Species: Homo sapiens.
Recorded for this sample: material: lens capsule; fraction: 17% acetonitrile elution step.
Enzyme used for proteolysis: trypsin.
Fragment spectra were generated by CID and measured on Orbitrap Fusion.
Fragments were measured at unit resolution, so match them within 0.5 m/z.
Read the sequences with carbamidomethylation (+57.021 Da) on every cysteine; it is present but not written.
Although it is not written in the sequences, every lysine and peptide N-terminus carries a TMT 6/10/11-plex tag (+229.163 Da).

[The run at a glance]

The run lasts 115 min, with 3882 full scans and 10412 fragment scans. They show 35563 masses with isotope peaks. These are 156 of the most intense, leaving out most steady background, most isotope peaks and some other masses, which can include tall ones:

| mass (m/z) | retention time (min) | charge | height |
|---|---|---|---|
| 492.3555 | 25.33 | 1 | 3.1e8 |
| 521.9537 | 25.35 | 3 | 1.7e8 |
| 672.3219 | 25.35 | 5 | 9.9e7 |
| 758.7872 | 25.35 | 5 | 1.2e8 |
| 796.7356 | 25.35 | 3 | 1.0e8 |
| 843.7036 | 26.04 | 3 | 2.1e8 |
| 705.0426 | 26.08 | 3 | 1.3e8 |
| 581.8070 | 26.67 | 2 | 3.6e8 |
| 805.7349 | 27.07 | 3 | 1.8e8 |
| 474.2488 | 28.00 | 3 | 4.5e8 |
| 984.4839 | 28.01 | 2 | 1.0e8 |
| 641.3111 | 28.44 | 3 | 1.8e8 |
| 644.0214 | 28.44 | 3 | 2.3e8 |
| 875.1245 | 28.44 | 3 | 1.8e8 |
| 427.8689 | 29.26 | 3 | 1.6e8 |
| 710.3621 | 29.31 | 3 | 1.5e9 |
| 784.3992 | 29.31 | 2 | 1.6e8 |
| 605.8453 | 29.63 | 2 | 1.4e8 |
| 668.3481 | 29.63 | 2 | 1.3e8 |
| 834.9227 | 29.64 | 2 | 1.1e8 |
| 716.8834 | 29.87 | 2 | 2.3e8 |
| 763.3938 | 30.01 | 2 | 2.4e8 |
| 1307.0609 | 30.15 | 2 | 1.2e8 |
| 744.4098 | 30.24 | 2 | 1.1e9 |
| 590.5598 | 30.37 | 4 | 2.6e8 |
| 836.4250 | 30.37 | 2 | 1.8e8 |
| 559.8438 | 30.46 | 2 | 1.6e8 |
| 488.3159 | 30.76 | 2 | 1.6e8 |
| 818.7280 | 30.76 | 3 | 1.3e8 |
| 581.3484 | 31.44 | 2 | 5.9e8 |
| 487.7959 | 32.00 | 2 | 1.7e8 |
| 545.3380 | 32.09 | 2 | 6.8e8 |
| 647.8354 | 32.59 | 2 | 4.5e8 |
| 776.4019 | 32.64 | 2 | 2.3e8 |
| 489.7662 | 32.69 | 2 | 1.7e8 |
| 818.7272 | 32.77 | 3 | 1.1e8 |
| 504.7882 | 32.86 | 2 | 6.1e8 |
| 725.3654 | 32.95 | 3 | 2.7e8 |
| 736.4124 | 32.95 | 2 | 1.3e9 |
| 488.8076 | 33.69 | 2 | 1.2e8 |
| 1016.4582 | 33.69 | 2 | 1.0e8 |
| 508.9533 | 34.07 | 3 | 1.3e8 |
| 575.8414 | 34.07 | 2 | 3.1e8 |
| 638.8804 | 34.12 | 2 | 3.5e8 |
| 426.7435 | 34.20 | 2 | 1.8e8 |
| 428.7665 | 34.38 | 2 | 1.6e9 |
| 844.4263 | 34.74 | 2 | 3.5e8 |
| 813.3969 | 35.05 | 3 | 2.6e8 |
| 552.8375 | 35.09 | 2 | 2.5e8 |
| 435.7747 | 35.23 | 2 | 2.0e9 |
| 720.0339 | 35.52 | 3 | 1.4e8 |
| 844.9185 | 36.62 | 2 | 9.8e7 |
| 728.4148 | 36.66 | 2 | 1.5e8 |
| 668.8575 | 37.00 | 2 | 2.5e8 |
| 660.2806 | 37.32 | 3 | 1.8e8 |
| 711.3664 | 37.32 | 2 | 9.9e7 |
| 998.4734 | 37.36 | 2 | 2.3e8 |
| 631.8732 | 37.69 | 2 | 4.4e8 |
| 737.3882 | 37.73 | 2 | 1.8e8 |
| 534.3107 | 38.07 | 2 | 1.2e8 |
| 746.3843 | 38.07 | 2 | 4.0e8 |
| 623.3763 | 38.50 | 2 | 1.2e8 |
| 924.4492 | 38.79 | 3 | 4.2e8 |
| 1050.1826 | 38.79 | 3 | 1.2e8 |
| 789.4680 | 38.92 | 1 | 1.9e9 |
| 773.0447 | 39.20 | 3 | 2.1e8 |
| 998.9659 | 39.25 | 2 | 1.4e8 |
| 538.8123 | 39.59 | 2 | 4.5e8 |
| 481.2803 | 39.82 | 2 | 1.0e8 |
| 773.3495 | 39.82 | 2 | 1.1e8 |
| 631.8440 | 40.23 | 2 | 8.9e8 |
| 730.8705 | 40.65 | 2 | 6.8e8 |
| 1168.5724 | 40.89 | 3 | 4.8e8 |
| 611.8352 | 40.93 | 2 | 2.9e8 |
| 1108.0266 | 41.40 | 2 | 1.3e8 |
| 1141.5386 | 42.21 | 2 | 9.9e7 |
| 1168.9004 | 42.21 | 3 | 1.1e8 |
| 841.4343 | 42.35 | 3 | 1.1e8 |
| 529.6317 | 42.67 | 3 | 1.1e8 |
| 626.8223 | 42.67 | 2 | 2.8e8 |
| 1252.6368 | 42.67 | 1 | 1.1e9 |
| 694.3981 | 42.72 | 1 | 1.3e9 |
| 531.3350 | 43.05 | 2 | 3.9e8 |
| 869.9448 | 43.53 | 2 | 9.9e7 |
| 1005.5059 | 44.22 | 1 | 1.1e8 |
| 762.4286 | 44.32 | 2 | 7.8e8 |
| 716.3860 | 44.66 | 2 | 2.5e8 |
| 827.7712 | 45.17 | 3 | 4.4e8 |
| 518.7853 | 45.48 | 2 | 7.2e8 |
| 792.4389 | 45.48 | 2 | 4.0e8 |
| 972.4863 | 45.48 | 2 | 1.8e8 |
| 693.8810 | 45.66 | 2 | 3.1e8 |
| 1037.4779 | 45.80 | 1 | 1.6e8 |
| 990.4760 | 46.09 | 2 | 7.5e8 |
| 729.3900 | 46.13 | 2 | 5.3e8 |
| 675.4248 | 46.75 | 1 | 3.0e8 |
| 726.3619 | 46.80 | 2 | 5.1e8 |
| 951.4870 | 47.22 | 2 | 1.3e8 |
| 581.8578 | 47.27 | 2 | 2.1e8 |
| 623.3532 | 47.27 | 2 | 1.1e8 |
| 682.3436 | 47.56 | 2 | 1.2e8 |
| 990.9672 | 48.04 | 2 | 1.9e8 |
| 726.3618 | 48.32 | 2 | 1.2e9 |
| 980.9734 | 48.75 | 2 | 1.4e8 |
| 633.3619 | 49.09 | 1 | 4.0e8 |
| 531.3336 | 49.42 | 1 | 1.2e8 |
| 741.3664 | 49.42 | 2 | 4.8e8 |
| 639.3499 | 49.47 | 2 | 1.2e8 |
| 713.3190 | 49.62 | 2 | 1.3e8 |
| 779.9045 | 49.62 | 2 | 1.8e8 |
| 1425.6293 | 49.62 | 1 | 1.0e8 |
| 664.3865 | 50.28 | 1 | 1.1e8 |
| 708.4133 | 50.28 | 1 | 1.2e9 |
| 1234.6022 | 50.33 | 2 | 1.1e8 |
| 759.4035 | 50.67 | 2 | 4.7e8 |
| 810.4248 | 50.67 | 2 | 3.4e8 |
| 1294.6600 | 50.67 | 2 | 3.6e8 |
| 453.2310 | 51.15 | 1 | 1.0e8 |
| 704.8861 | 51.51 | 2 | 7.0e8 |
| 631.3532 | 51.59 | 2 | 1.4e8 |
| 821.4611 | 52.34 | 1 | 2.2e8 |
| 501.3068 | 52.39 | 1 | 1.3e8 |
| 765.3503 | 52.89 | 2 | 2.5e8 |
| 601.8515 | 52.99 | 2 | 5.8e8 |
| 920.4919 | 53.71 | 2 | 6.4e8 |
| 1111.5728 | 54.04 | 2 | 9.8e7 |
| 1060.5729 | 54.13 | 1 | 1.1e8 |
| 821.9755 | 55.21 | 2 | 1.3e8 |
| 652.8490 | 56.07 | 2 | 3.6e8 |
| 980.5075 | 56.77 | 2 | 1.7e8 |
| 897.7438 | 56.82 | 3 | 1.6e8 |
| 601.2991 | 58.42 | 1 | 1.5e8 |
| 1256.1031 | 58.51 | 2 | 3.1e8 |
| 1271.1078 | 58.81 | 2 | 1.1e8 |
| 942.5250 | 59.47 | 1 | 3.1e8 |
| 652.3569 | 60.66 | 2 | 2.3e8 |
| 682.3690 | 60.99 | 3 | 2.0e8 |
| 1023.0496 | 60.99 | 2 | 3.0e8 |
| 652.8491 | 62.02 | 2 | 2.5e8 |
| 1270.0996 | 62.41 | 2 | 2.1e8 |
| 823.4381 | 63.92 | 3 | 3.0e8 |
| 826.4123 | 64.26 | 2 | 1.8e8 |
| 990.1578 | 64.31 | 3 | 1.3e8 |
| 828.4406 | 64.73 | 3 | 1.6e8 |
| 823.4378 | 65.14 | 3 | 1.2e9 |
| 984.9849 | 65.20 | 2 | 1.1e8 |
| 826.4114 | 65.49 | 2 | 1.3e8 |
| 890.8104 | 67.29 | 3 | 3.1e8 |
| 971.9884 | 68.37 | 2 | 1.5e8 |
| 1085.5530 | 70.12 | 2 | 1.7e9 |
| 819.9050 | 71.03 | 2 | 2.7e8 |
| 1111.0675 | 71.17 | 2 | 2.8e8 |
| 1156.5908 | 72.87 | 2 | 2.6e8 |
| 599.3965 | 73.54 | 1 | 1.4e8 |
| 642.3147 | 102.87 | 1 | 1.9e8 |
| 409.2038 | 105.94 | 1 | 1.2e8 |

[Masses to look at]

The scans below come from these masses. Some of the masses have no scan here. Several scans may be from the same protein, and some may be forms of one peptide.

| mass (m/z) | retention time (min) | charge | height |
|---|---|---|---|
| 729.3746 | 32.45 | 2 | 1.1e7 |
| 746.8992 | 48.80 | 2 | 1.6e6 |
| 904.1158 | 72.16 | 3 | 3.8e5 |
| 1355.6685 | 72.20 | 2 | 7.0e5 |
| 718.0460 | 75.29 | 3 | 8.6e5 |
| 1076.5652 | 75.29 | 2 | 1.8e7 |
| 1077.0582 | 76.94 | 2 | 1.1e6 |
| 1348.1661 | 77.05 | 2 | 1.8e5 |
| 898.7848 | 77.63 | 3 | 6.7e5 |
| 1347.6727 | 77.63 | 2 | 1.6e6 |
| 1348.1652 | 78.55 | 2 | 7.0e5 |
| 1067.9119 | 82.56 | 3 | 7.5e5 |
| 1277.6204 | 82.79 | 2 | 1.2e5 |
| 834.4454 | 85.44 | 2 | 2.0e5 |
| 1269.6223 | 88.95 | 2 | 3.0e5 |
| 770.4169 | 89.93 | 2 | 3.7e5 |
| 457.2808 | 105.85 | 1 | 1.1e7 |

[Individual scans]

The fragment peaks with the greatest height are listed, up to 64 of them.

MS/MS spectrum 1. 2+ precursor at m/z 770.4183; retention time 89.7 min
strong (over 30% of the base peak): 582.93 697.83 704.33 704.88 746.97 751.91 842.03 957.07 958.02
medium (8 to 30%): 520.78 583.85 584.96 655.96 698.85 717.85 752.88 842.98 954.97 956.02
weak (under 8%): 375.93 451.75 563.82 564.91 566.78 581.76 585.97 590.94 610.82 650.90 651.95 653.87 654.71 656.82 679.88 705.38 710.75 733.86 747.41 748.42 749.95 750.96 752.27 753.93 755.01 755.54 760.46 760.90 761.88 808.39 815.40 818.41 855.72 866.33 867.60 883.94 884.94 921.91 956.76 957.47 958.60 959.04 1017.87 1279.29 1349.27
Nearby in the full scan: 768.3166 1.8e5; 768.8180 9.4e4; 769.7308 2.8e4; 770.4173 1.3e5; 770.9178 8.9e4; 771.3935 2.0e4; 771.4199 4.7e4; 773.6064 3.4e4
Assignments:
mz,ion
582.93,y(5)
583.85,y(5)+i
655.96,b(4)
656.82,b(4)+i
679.88,y(6)-H2O
842.03,b(5)
842.98,b(5)+i
883.94,y(7)
884.94,y(7)+i
954.97,y(8)
956.02,y(8)+i
957.07,b(6)
1279.29,b(9)
Leading candidate: ELLAWDPPQEL (confidence 80%)
From: Serine protease 56 (PRSS56, P0CW18), if the peptide is right

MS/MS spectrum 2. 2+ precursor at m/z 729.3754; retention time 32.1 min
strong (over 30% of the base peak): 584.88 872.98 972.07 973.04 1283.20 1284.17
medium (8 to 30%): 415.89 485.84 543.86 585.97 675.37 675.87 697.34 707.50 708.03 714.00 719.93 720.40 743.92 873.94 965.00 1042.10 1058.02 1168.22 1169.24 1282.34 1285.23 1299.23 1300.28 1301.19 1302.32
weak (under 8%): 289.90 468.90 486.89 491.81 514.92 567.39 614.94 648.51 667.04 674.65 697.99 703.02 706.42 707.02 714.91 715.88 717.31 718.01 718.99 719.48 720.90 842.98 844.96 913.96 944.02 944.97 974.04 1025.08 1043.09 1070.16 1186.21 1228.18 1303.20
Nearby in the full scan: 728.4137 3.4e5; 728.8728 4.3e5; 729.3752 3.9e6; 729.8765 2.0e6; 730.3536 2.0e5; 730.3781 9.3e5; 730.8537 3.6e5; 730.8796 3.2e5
Assignments:
mz,ion
289.90,y(2)
415.89,b(2)
468.90,y(4)-NH3
485.84,y(4)
486.89,y(4)+i
543.86,b(3)
584.88,y(5)
585.97,y(5)+i
614.94,b(4)
714.00,y(6)
714.91,y(6)+i
719.93,prec-H2O²⁺
743.92,b(5)
842.98,y(7)
872.98,b(6)
873.94,b(6)+i
913.96,y(8)
972.07,b(7)
973.04,b(7)+i
1025.08,y(9)-NH3
1042.10,y(9)
1043.09,y(9)+i
1168.22,b(9)
1169.24,b(9)+i
1283.20,b(10)
1284.17,b(10)+i
Leading candidate: GEQAEEVPVN(+0.98)R (confidence 98%)
From: Serine protease 56 (PRSS56, P0CW18)

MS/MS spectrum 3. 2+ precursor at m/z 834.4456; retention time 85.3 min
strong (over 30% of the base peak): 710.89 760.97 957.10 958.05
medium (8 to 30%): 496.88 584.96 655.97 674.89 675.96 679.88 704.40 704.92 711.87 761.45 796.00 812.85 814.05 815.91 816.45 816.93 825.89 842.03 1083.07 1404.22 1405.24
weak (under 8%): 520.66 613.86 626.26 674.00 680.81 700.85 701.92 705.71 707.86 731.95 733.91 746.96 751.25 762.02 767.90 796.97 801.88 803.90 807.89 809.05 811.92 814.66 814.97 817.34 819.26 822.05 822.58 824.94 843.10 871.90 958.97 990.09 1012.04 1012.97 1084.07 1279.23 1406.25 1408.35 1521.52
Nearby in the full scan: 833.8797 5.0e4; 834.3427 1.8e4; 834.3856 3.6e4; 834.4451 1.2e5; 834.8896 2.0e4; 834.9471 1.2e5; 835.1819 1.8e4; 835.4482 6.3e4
Assignments:
mz,ion
584.96,b(3)
613.86,y(5)
655.97,b(4)
710.89,y(6)
711.87,y(6)+i
807.89,y(7)-H2O
814.05,a(5)
842.03,b(5)
843.10,b(5)+i
957.10,b(6)
958.05,b(6)+i
1012.04,y(8)
1012.97,y(8)+i
1083.07,y(9)
1084.07,y(9)+i
1279.23,b(9)
1408.35,b(10)
1521.52,b(11)
Leading candidate: ELLAWDPPQELQ (confidence 99%)
From: Serine protease 56 (PRSS56, P0CW18)

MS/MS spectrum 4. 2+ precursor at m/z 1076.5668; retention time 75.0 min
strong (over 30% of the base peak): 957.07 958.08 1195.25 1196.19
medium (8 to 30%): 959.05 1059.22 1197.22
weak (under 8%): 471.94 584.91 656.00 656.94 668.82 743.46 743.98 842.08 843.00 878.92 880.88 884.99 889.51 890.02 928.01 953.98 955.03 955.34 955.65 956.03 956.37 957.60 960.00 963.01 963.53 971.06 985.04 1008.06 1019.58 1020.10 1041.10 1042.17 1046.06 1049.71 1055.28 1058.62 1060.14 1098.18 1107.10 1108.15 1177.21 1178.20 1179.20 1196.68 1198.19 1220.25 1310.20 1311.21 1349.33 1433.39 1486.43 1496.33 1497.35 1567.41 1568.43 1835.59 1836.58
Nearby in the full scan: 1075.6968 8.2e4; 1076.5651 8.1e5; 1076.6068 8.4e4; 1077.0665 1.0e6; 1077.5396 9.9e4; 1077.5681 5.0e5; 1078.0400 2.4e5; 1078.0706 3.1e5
Relative to scan 3, this peptide measures about 484.24 Da heavier. The peaks in common include that scan's b(3), b(4), b(5) and b(6). Shifted by that mass: that scan's y(6) to 1195.25 (y(11) here), y(8) to 1496.33 (y(13) here).
Assignments:
mz,ion
471.94,b(2)
584.91,b(3)
656.00,b(4)
656.94,b(4)+i
743.98,y(7)
842.08,b(5)
957.07,b(6)
1177.21,y(11)-H2O
1195.25,y(11)
1196.19,y(11)+i
1310.20,y(12)
1311.21,y(12)+i
1496.33,y(13)
1835.59,b(14)
1836.58,b(14)+i
Leading candidate: ELLAWDPPQELQADAAR (confidence 95%)
From: Serine protease 56 (PRSS56, P0CW18)

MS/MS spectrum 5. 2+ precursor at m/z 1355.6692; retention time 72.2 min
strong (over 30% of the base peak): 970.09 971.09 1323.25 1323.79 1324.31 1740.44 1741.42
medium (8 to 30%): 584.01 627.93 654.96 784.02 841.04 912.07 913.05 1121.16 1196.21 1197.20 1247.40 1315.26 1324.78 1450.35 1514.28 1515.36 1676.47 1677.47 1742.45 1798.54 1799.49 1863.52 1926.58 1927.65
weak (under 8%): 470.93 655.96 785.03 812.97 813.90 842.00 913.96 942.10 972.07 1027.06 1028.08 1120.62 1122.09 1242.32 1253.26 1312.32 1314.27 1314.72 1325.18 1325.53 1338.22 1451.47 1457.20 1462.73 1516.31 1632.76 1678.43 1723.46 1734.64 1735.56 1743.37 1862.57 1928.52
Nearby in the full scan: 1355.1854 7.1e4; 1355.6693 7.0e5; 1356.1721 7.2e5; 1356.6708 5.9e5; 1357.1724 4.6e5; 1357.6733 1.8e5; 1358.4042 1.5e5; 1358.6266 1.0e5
Assignments:
mz,ion
470.93,b(3)
584.01,b(4)
627.93,y(6)
654.96,b(5)
655.96,b(5)+i
784.02,b(6)
785.03,b(6)+i
841.04,b(7)
842.00,b(7)+i
912.07,y(9)
913.05,y(9)+i
942.10,a(8)
970.09,b(8)
971.09,b(8)+i
1027.06,y(10)
1028.08,y(19)²⁺
1196.21,b(10)
1197.20,b(10)+i
1253.26,b(11)
1457.20,y(13)
1514.28,y(14)
1515.36,y(14)+i
1723.46,y(16)-NH3
1740.44,y(16)
1741.42,y(16)+i
1798.54,b(15)
1799.49,b(15)+i
1926.58,y(18)
1927.65,y(18)+i
Leading candidate: VAALAEGEPEGPWM(+15.99)DVGQGPGLER (confidence 98%)
From: Serine protease 56 (PRSS56, P0CW18)

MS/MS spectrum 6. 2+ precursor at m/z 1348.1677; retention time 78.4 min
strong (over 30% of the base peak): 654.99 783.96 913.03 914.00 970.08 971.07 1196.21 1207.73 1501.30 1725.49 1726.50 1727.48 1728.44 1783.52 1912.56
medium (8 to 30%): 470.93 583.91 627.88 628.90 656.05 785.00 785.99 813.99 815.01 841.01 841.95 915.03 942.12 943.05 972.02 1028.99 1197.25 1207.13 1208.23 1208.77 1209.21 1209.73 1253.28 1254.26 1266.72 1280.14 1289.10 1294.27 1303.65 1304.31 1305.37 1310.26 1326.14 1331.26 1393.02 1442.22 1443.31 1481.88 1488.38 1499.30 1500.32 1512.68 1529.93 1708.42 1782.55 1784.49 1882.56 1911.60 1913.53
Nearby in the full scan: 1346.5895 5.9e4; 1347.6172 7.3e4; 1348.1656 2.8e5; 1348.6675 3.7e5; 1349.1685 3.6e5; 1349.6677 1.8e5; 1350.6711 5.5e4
Compared with scan 5, the neutral mass is about 15.00 Da lighter. The peaks in common include scan 5's b(3), b(4), b(5), b(7), b(8), b(10), b(11) and y(6). Shifted by that mass: that scan's y(13) to 1442.22, y(14) to 1499.30, y(16) to 1725.49, y(18) to 1911.60.
Assignments:
mz,ion
470.93,b(3)
583.91,b(4)
627.88,y(6)
628.90,y(6)+i
654.99,b(5)
813.99,y(8)
841.01,b(7)
913.03,y(9)
942.12,a(8)
970.08,b(8)
971.07,b(8)+i
1196.21,b(10)
1197.25,b(10)+i
1253.28,b(11)
1254.26,b(11)+i
1442.22,y(13)
1443.31,y(13)+i
1499.30,y(14)
1500.32,y(14)+i
1708.42,y(16)-NH3
1725.49,y(16)
1726.50,y(16)+i
1782.55,b(15)
1911.60,y(18)
Leading candidate: VAALAEGEPEGPWMDVGQ(+0.98)GPGLER (confidence 90%)
From: Serine protease 56 (PRSS56, P0CW18)

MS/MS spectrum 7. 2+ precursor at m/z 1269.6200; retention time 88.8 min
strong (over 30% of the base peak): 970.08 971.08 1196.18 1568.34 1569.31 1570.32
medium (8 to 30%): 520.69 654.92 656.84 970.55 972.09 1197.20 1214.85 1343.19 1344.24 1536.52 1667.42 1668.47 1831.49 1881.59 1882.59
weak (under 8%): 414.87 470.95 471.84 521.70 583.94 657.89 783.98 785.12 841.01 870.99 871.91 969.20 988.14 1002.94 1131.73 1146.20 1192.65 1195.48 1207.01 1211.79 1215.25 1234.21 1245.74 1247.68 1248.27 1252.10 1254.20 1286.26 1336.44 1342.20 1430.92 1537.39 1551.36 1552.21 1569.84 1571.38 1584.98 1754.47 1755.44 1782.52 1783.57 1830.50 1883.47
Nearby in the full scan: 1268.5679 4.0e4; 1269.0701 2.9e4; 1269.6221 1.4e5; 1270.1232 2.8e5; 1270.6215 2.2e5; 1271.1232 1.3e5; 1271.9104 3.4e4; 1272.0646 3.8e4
Relative to scan 6, the neutral mass is about 157.10 Da lighter. Shared peaks include scan 6's b(3), b(4), b(7), b(8), b(10) and b(15). Shifted by that mass: that scan's y(8) to 656.84 (y(7) here), y(14) to 1342.20 (y(13) here), y(16) to 1568.34 (y(15) here), y(18) to 1754.47 (y(17) here).
Assignments:
mz,ion
414.87,y(4)
470.95,b(3)
583.94,b(4)
656.84,y(7)
657.89,y(7)+i
783.98,b(6)
841.01,b(7)
870.99,y(9)
970.08,b(8)
1196.18,b(10)
1197.20,b(10)+i
1342.20,y(13)
1536.52,b(13)
1537.39,b(13)+i
1551.36,y(15)-NH3
1552.21,y(15)-NH3+i
1568.34,y(15)
1667.42,b(14)
1754.47,y(17)
1755.44,y(17)+i
1782.52,b(15)
1783.57,b(15)+i
1881.59,b(16)
1882.59,b(16)+i
Leading candidate: VAALAEGEPEGPWMDVGQGPGLE (confidence 99%)
From: Serine protease 56 (PRSS56, P0CW18)

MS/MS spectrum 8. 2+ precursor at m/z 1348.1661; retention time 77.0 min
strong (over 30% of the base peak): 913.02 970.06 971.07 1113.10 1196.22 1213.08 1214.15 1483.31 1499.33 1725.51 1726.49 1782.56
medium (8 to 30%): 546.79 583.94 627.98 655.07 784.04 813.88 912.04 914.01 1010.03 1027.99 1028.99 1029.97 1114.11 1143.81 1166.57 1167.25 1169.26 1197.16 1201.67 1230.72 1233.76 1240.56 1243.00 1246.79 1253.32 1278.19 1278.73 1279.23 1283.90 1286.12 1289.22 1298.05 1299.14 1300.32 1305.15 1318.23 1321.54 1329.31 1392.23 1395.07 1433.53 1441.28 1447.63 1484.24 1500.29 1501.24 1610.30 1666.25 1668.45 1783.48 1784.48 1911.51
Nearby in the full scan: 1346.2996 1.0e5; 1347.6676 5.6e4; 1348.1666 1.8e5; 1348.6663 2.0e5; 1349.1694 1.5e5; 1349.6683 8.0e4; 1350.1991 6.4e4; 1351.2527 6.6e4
Assignments:
mz,ion
583.94,b(4)
627.98,y(6)
655.07,b(5)
784.04,b(6)
913.02,y(9)
914.01,y(9)+i
970.06,b(8)
971.07,b(8)+i
1113.10,y(21)²⁺
1196.22,b(10)
1197.16,b(10)+i
1253.32,b(11)
1499.33,y(14)
1500.29,y(14)+i
1725.51,y(16)
1726.49,y(16)+i
1782.56,b(15)
1783.48,b(15)+i
1911.51,y(18)
Leading candidate: VAALAEGEPEGPWMDVGQ(+0.98)GPGLER (confidence 40%)
From: Serine protease 56 (PRSS56, P0CW18), if the peptide is right

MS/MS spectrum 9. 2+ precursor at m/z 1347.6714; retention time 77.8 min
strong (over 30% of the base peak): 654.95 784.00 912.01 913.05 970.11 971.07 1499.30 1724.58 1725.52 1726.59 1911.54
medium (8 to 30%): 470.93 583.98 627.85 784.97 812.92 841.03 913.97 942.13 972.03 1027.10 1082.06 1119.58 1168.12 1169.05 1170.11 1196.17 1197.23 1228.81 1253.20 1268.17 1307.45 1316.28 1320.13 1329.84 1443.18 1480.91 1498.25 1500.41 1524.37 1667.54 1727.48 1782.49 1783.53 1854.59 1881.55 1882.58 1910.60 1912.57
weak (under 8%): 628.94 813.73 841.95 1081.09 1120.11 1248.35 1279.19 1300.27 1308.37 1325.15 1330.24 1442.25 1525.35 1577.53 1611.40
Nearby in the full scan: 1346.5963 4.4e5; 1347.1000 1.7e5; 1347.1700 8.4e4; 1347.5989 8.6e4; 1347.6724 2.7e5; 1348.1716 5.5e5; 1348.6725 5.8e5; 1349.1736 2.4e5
Against scan 6, this peptide measures about 0.99 Da lighter. Shared peaks include scan 6's b(4), b(5), b(7), b(8), b(10), b(11), b(15) and y(6).
Assignments:
mz,ion
470.93,b(3)
583.98,b(4)
627.85,y(6)
628.94,y(6)+i
654.95,b(5)
784.00,b(6)
784.97,b(6)+i
841.03,b(7)
841.95,b(7)+i
912.01,y(9)
942.13,a(8)
970.11,b(8)
971.07,b(8)+i
1027.10,y(10)
1196.17,b(10)
1197.23,b(10)+i
1253.20,b(11)
1498.25,y(14)
1667.54,b(14)
1724.58,y(16)
1782.49,b(15)
1783.53,b(15)+i
1881.55,b(16)
1882.58,b(16)+i
1910.60,y(18)
1911.54,y(18)+i
Leading candidate: VAALAEGEPEGPWMDVGQGPGLER (confidence 99%)
From: Serine protease 56 (PRSS56, P0CW18)

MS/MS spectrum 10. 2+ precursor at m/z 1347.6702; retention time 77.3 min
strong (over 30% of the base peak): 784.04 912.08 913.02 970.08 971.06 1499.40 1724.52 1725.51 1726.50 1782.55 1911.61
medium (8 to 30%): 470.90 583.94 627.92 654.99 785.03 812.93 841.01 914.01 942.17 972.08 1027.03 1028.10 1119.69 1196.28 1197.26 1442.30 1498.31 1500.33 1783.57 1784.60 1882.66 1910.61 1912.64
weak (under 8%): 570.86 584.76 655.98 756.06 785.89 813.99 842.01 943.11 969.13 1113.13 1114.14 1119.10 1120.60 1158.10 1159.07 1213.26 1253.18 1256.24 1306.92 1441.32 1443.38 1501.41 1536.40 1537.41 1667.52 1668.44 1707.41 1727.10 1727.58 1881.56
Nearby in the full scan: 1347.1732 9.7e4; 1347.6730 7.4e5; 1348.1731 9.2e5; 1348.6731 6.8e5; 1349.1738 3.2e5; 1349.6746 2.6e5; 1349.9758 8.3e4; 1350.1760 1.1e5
Same precursor as scan 9. The peaks in common include scan 9's b(15), b(16), y(6), y(9), y(10), y(14), y(16) and y(18).
Assignments:
mz,ion
470.90,b(3)
570.86,y(5)
583.94,b(4)
584.76,b(4)+i
627.92,y(6)
654.99,b(5)
655.98,b(5)+i
784.04,b(6)
785.03,b(6)+i
812.93,y(8)
841.01,b(7)
842.01,b(7)+i
912.08,y(9)
942.17,a(8)
970.08,b(8)
971.06,b(8)+i
1027.03,y(10)
1158.10,y(11)
1196.28,b(10)
1197.26,b(10)+i
1253.18,b(11)
1441.32,y(13)
1498.31,y(14)
1536.40,b(13)
1537.41,b(13)+i
1667.52,b(14)
1668.44,b(14)+i
1707.41,y(16)-NH3
1724.52,y(16)
1782.55,b(15)
1783.57,b(15)+i
1881.56,b(16)
1882.66,b(16)+i
1910.61,y(18)
Leading candidate: VAALAEGEPEGPWMDVGQGPGLER (confidence 99%)
From: Serine protease 56 (PRSS56, P0CW18)

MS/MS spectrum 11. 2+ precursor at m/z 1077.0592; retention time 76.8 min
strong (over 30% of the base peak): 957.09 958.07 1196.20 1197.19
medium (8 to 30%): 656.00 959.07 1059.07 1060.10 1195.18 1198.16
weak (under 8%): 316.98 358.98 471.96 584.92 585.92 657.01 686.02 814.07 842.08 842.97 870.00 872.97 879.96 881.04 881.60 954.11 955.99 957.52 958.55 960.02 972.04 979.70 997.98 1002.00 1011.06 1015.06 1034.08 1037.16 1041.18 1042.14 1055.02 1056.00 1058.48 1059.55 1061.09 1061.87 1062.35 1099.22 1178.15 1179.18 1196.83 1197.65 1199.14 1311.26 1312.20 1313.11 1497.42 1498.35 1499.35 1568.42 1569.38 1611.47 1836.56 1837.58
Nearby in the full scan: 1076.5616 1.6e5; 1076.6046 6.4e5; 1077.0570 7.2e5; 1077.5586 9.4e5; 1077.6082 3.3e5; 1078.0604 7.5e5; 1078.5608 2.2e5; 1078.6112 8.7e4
Assignments:
mz,ion
584.92,b(3)
585.92,b(3)+i
656.00,b(4)
657.01,b(4)+i
842.08,b(5)
842.97,b(5)+i
957.09,b(6)
1178.15,y(11)-H2O
1196.20,y(11)
1311.26,y(12)
1312.20,y(12)+i
1497.42,y(13)
1498.35,y(13)+i
1568.42,y(14)
1569.38,y(14)+i
1836.56,b(14)
1837.58,b(14)+i
Leading candidate: ELLAWDPPQ(+0.98)ELQADAAR (confidence 35%); or ELLAWDPPQELQ(+0.98)ADAAR (confidence 25%)
Localization is not certain.
From: Serine protease 56 (PRSS56, P0CW18), if the peptide is right

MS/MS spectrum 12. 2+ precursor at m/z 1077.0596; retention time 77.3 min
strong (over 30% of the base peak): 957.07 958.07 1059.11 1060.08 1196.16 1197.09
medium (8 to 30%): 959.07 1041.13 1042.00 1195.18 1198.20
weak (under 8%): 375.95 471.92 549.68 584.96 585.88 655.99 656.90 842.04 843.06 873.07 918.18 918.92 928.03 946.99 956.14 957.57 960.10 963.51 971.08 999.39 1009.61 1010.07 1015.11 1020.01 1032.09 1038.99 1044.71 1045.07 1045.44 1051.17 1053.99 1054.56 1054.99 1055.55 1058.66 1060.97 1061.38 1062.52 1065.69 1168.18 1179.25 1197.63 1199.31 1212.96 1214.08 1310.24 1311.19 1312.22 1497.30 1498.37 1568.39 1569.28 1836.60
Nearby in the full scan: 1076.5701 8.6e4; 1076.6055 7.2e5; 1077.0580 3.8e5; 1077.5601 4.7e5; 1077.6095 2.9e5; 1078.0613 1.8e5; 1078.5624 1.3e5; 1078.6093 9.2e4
Compared with scan 4, the neutral mass is about 0.99 Da heavier. The peaks in common include scan 4's b(2), b(3), b(4), b(5) and b(6).
Assignments:
mz,ion
471.92,b(2)
584.96,b(3)
585.88,b(3)+i
655.99,b(4)
656.90,b(4)+i
842.04,b(5)
843.06,b(5)+i
873.07,y(8)
957.07,b(6)
1179.25,y(11)-NH3
1196.16,y(11)
1197.09,y(11)+i
1311.19,y(12)
1312.22,y(12)+i
1497.30,y(13)
1498.37,y(13)+i
1568.39,y(14)
1569.28,y(14)+i
1836.60,b(14)
Leading candidate: ELLAWDPPQ(+0.98)ELQADAAR (confidence 60%); or ELLAWDPPQELQ(+0.98)ADAAR (confidence 25%)
Localization is not certain.
From: Serine protease 56 (PRSS56, P0CW18)

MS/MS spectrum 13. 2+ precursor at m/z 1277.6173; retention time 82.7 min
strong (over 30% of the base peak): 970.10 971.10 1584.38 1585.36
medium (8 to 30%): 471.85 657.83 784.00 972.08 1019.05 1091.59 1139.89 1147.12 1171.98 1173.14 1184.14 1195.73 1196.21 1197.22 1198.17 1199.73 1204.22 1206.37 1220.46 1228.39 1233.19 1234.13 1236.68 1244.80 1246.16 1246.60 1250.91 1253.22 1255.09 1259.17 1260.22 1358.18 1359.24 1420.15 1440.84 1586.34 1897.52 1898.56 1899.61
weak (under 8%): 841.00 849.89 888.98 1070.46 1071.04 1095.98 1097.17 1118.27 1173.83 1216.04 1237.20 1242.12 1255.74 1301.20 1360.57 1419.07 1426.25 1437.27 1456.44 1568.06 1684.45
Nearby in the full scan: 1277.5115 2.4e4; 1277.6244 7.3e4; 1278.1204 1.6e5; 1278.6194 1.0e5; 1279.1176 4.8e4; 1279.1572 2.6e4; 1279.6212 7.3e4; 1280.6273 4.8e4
Assignments:
mz,ion
471.85,y(5)
784.00,b(6)
841.00,b(7)
970.10,b(8)
971.10,b(8)+i
1196.21,b(10)
1197.22,b(10)+i
1204.22,y(11)
1253.22,b(11)
1301.20,y(12)
1358.18,y(13)
1584.38,y(15)
1897.52,b(16)
1898.56,b(16)+i
Leading candidate: VAALAEGEPEGPWM(+15.99)DVGQGPGLE (confidence 30%); or VAALAEGEPEGP(+15.99)WMDVGQGPGLE (confidence 25%)
Localization is not certain.
From: Serine protease 56 (PRSS56, P0CW18), if the peptide is right

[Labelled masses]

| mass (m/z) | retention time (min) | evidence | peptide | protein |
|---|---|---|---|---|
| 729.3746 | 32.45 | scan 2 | GEQAEEVPVN(+0.98)R | PRSS56 |
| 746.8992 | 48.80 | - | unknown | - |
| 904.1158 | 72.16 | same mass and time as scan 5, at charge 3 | VAALAEGEPEGPWM(+15.99)DVGQGPGLER | PRSS56 |
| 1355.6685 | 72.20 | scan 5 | VAALAEGEPEGPWM(+15.99)DVGQGPGLER | PRSS56 |
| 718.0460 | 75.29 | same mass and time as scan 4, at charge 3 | ELLAWDPPQELQADAAR | PRSS56 |
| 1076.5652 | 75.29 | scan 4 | ELLAWDPPQELQADAAR | PRSS56 |
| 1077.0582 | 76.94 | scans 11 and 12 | ELLAWDPPQ(+0.98)ELQADAAR (site uncertain) | PRSS56 |
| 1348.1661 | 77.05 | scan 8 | VAALAEGEPEGPWMDVGQ(+0.98)GPGLER (only a guess) | PRSS56, if the peptide is right |
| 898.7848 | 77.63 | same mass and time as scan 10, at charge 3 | VAALAEGEPEGPWMDVGQGPGLER | PRSS56 |
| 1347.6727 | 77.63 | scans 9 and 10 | VAALAEGEPEGPWMDVGQGPGLER | PRSS56 |
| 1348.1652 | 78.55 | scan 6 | VAALAEGEPEGPWMDVGQ(+0.98)GPGLER | PRSS56 |
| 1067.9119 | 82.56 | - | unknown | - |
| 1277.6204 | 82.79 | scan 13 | VAALAEGEPEGPWM(+15.99)DVGQGPGLE (only a guess) | PRSS56, if the peptide is right |
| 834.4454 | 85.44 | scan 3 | ELLAWDPPQELQ | PRSS56 |
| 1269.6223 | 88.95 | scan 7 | VAALAEGEPEGPWMDVGQGPGLE | PRSS56 |
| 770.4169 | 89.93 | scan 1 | ELLAWDPPQEL (uncertain) | PRSS56, if the peptide is right |
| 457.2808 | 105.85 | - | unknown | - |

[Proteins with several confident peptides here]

- Scans 2, 3, 4, 5, 6, 7, 9, 10 and 12: 5 peptides of Serine protease 56 (PRSS56, P0CW18). These scans cover residues 166-176, 348-364 and 564-587 of its 603 residues. Scans 1, 8, 11 and 13 may belong here too.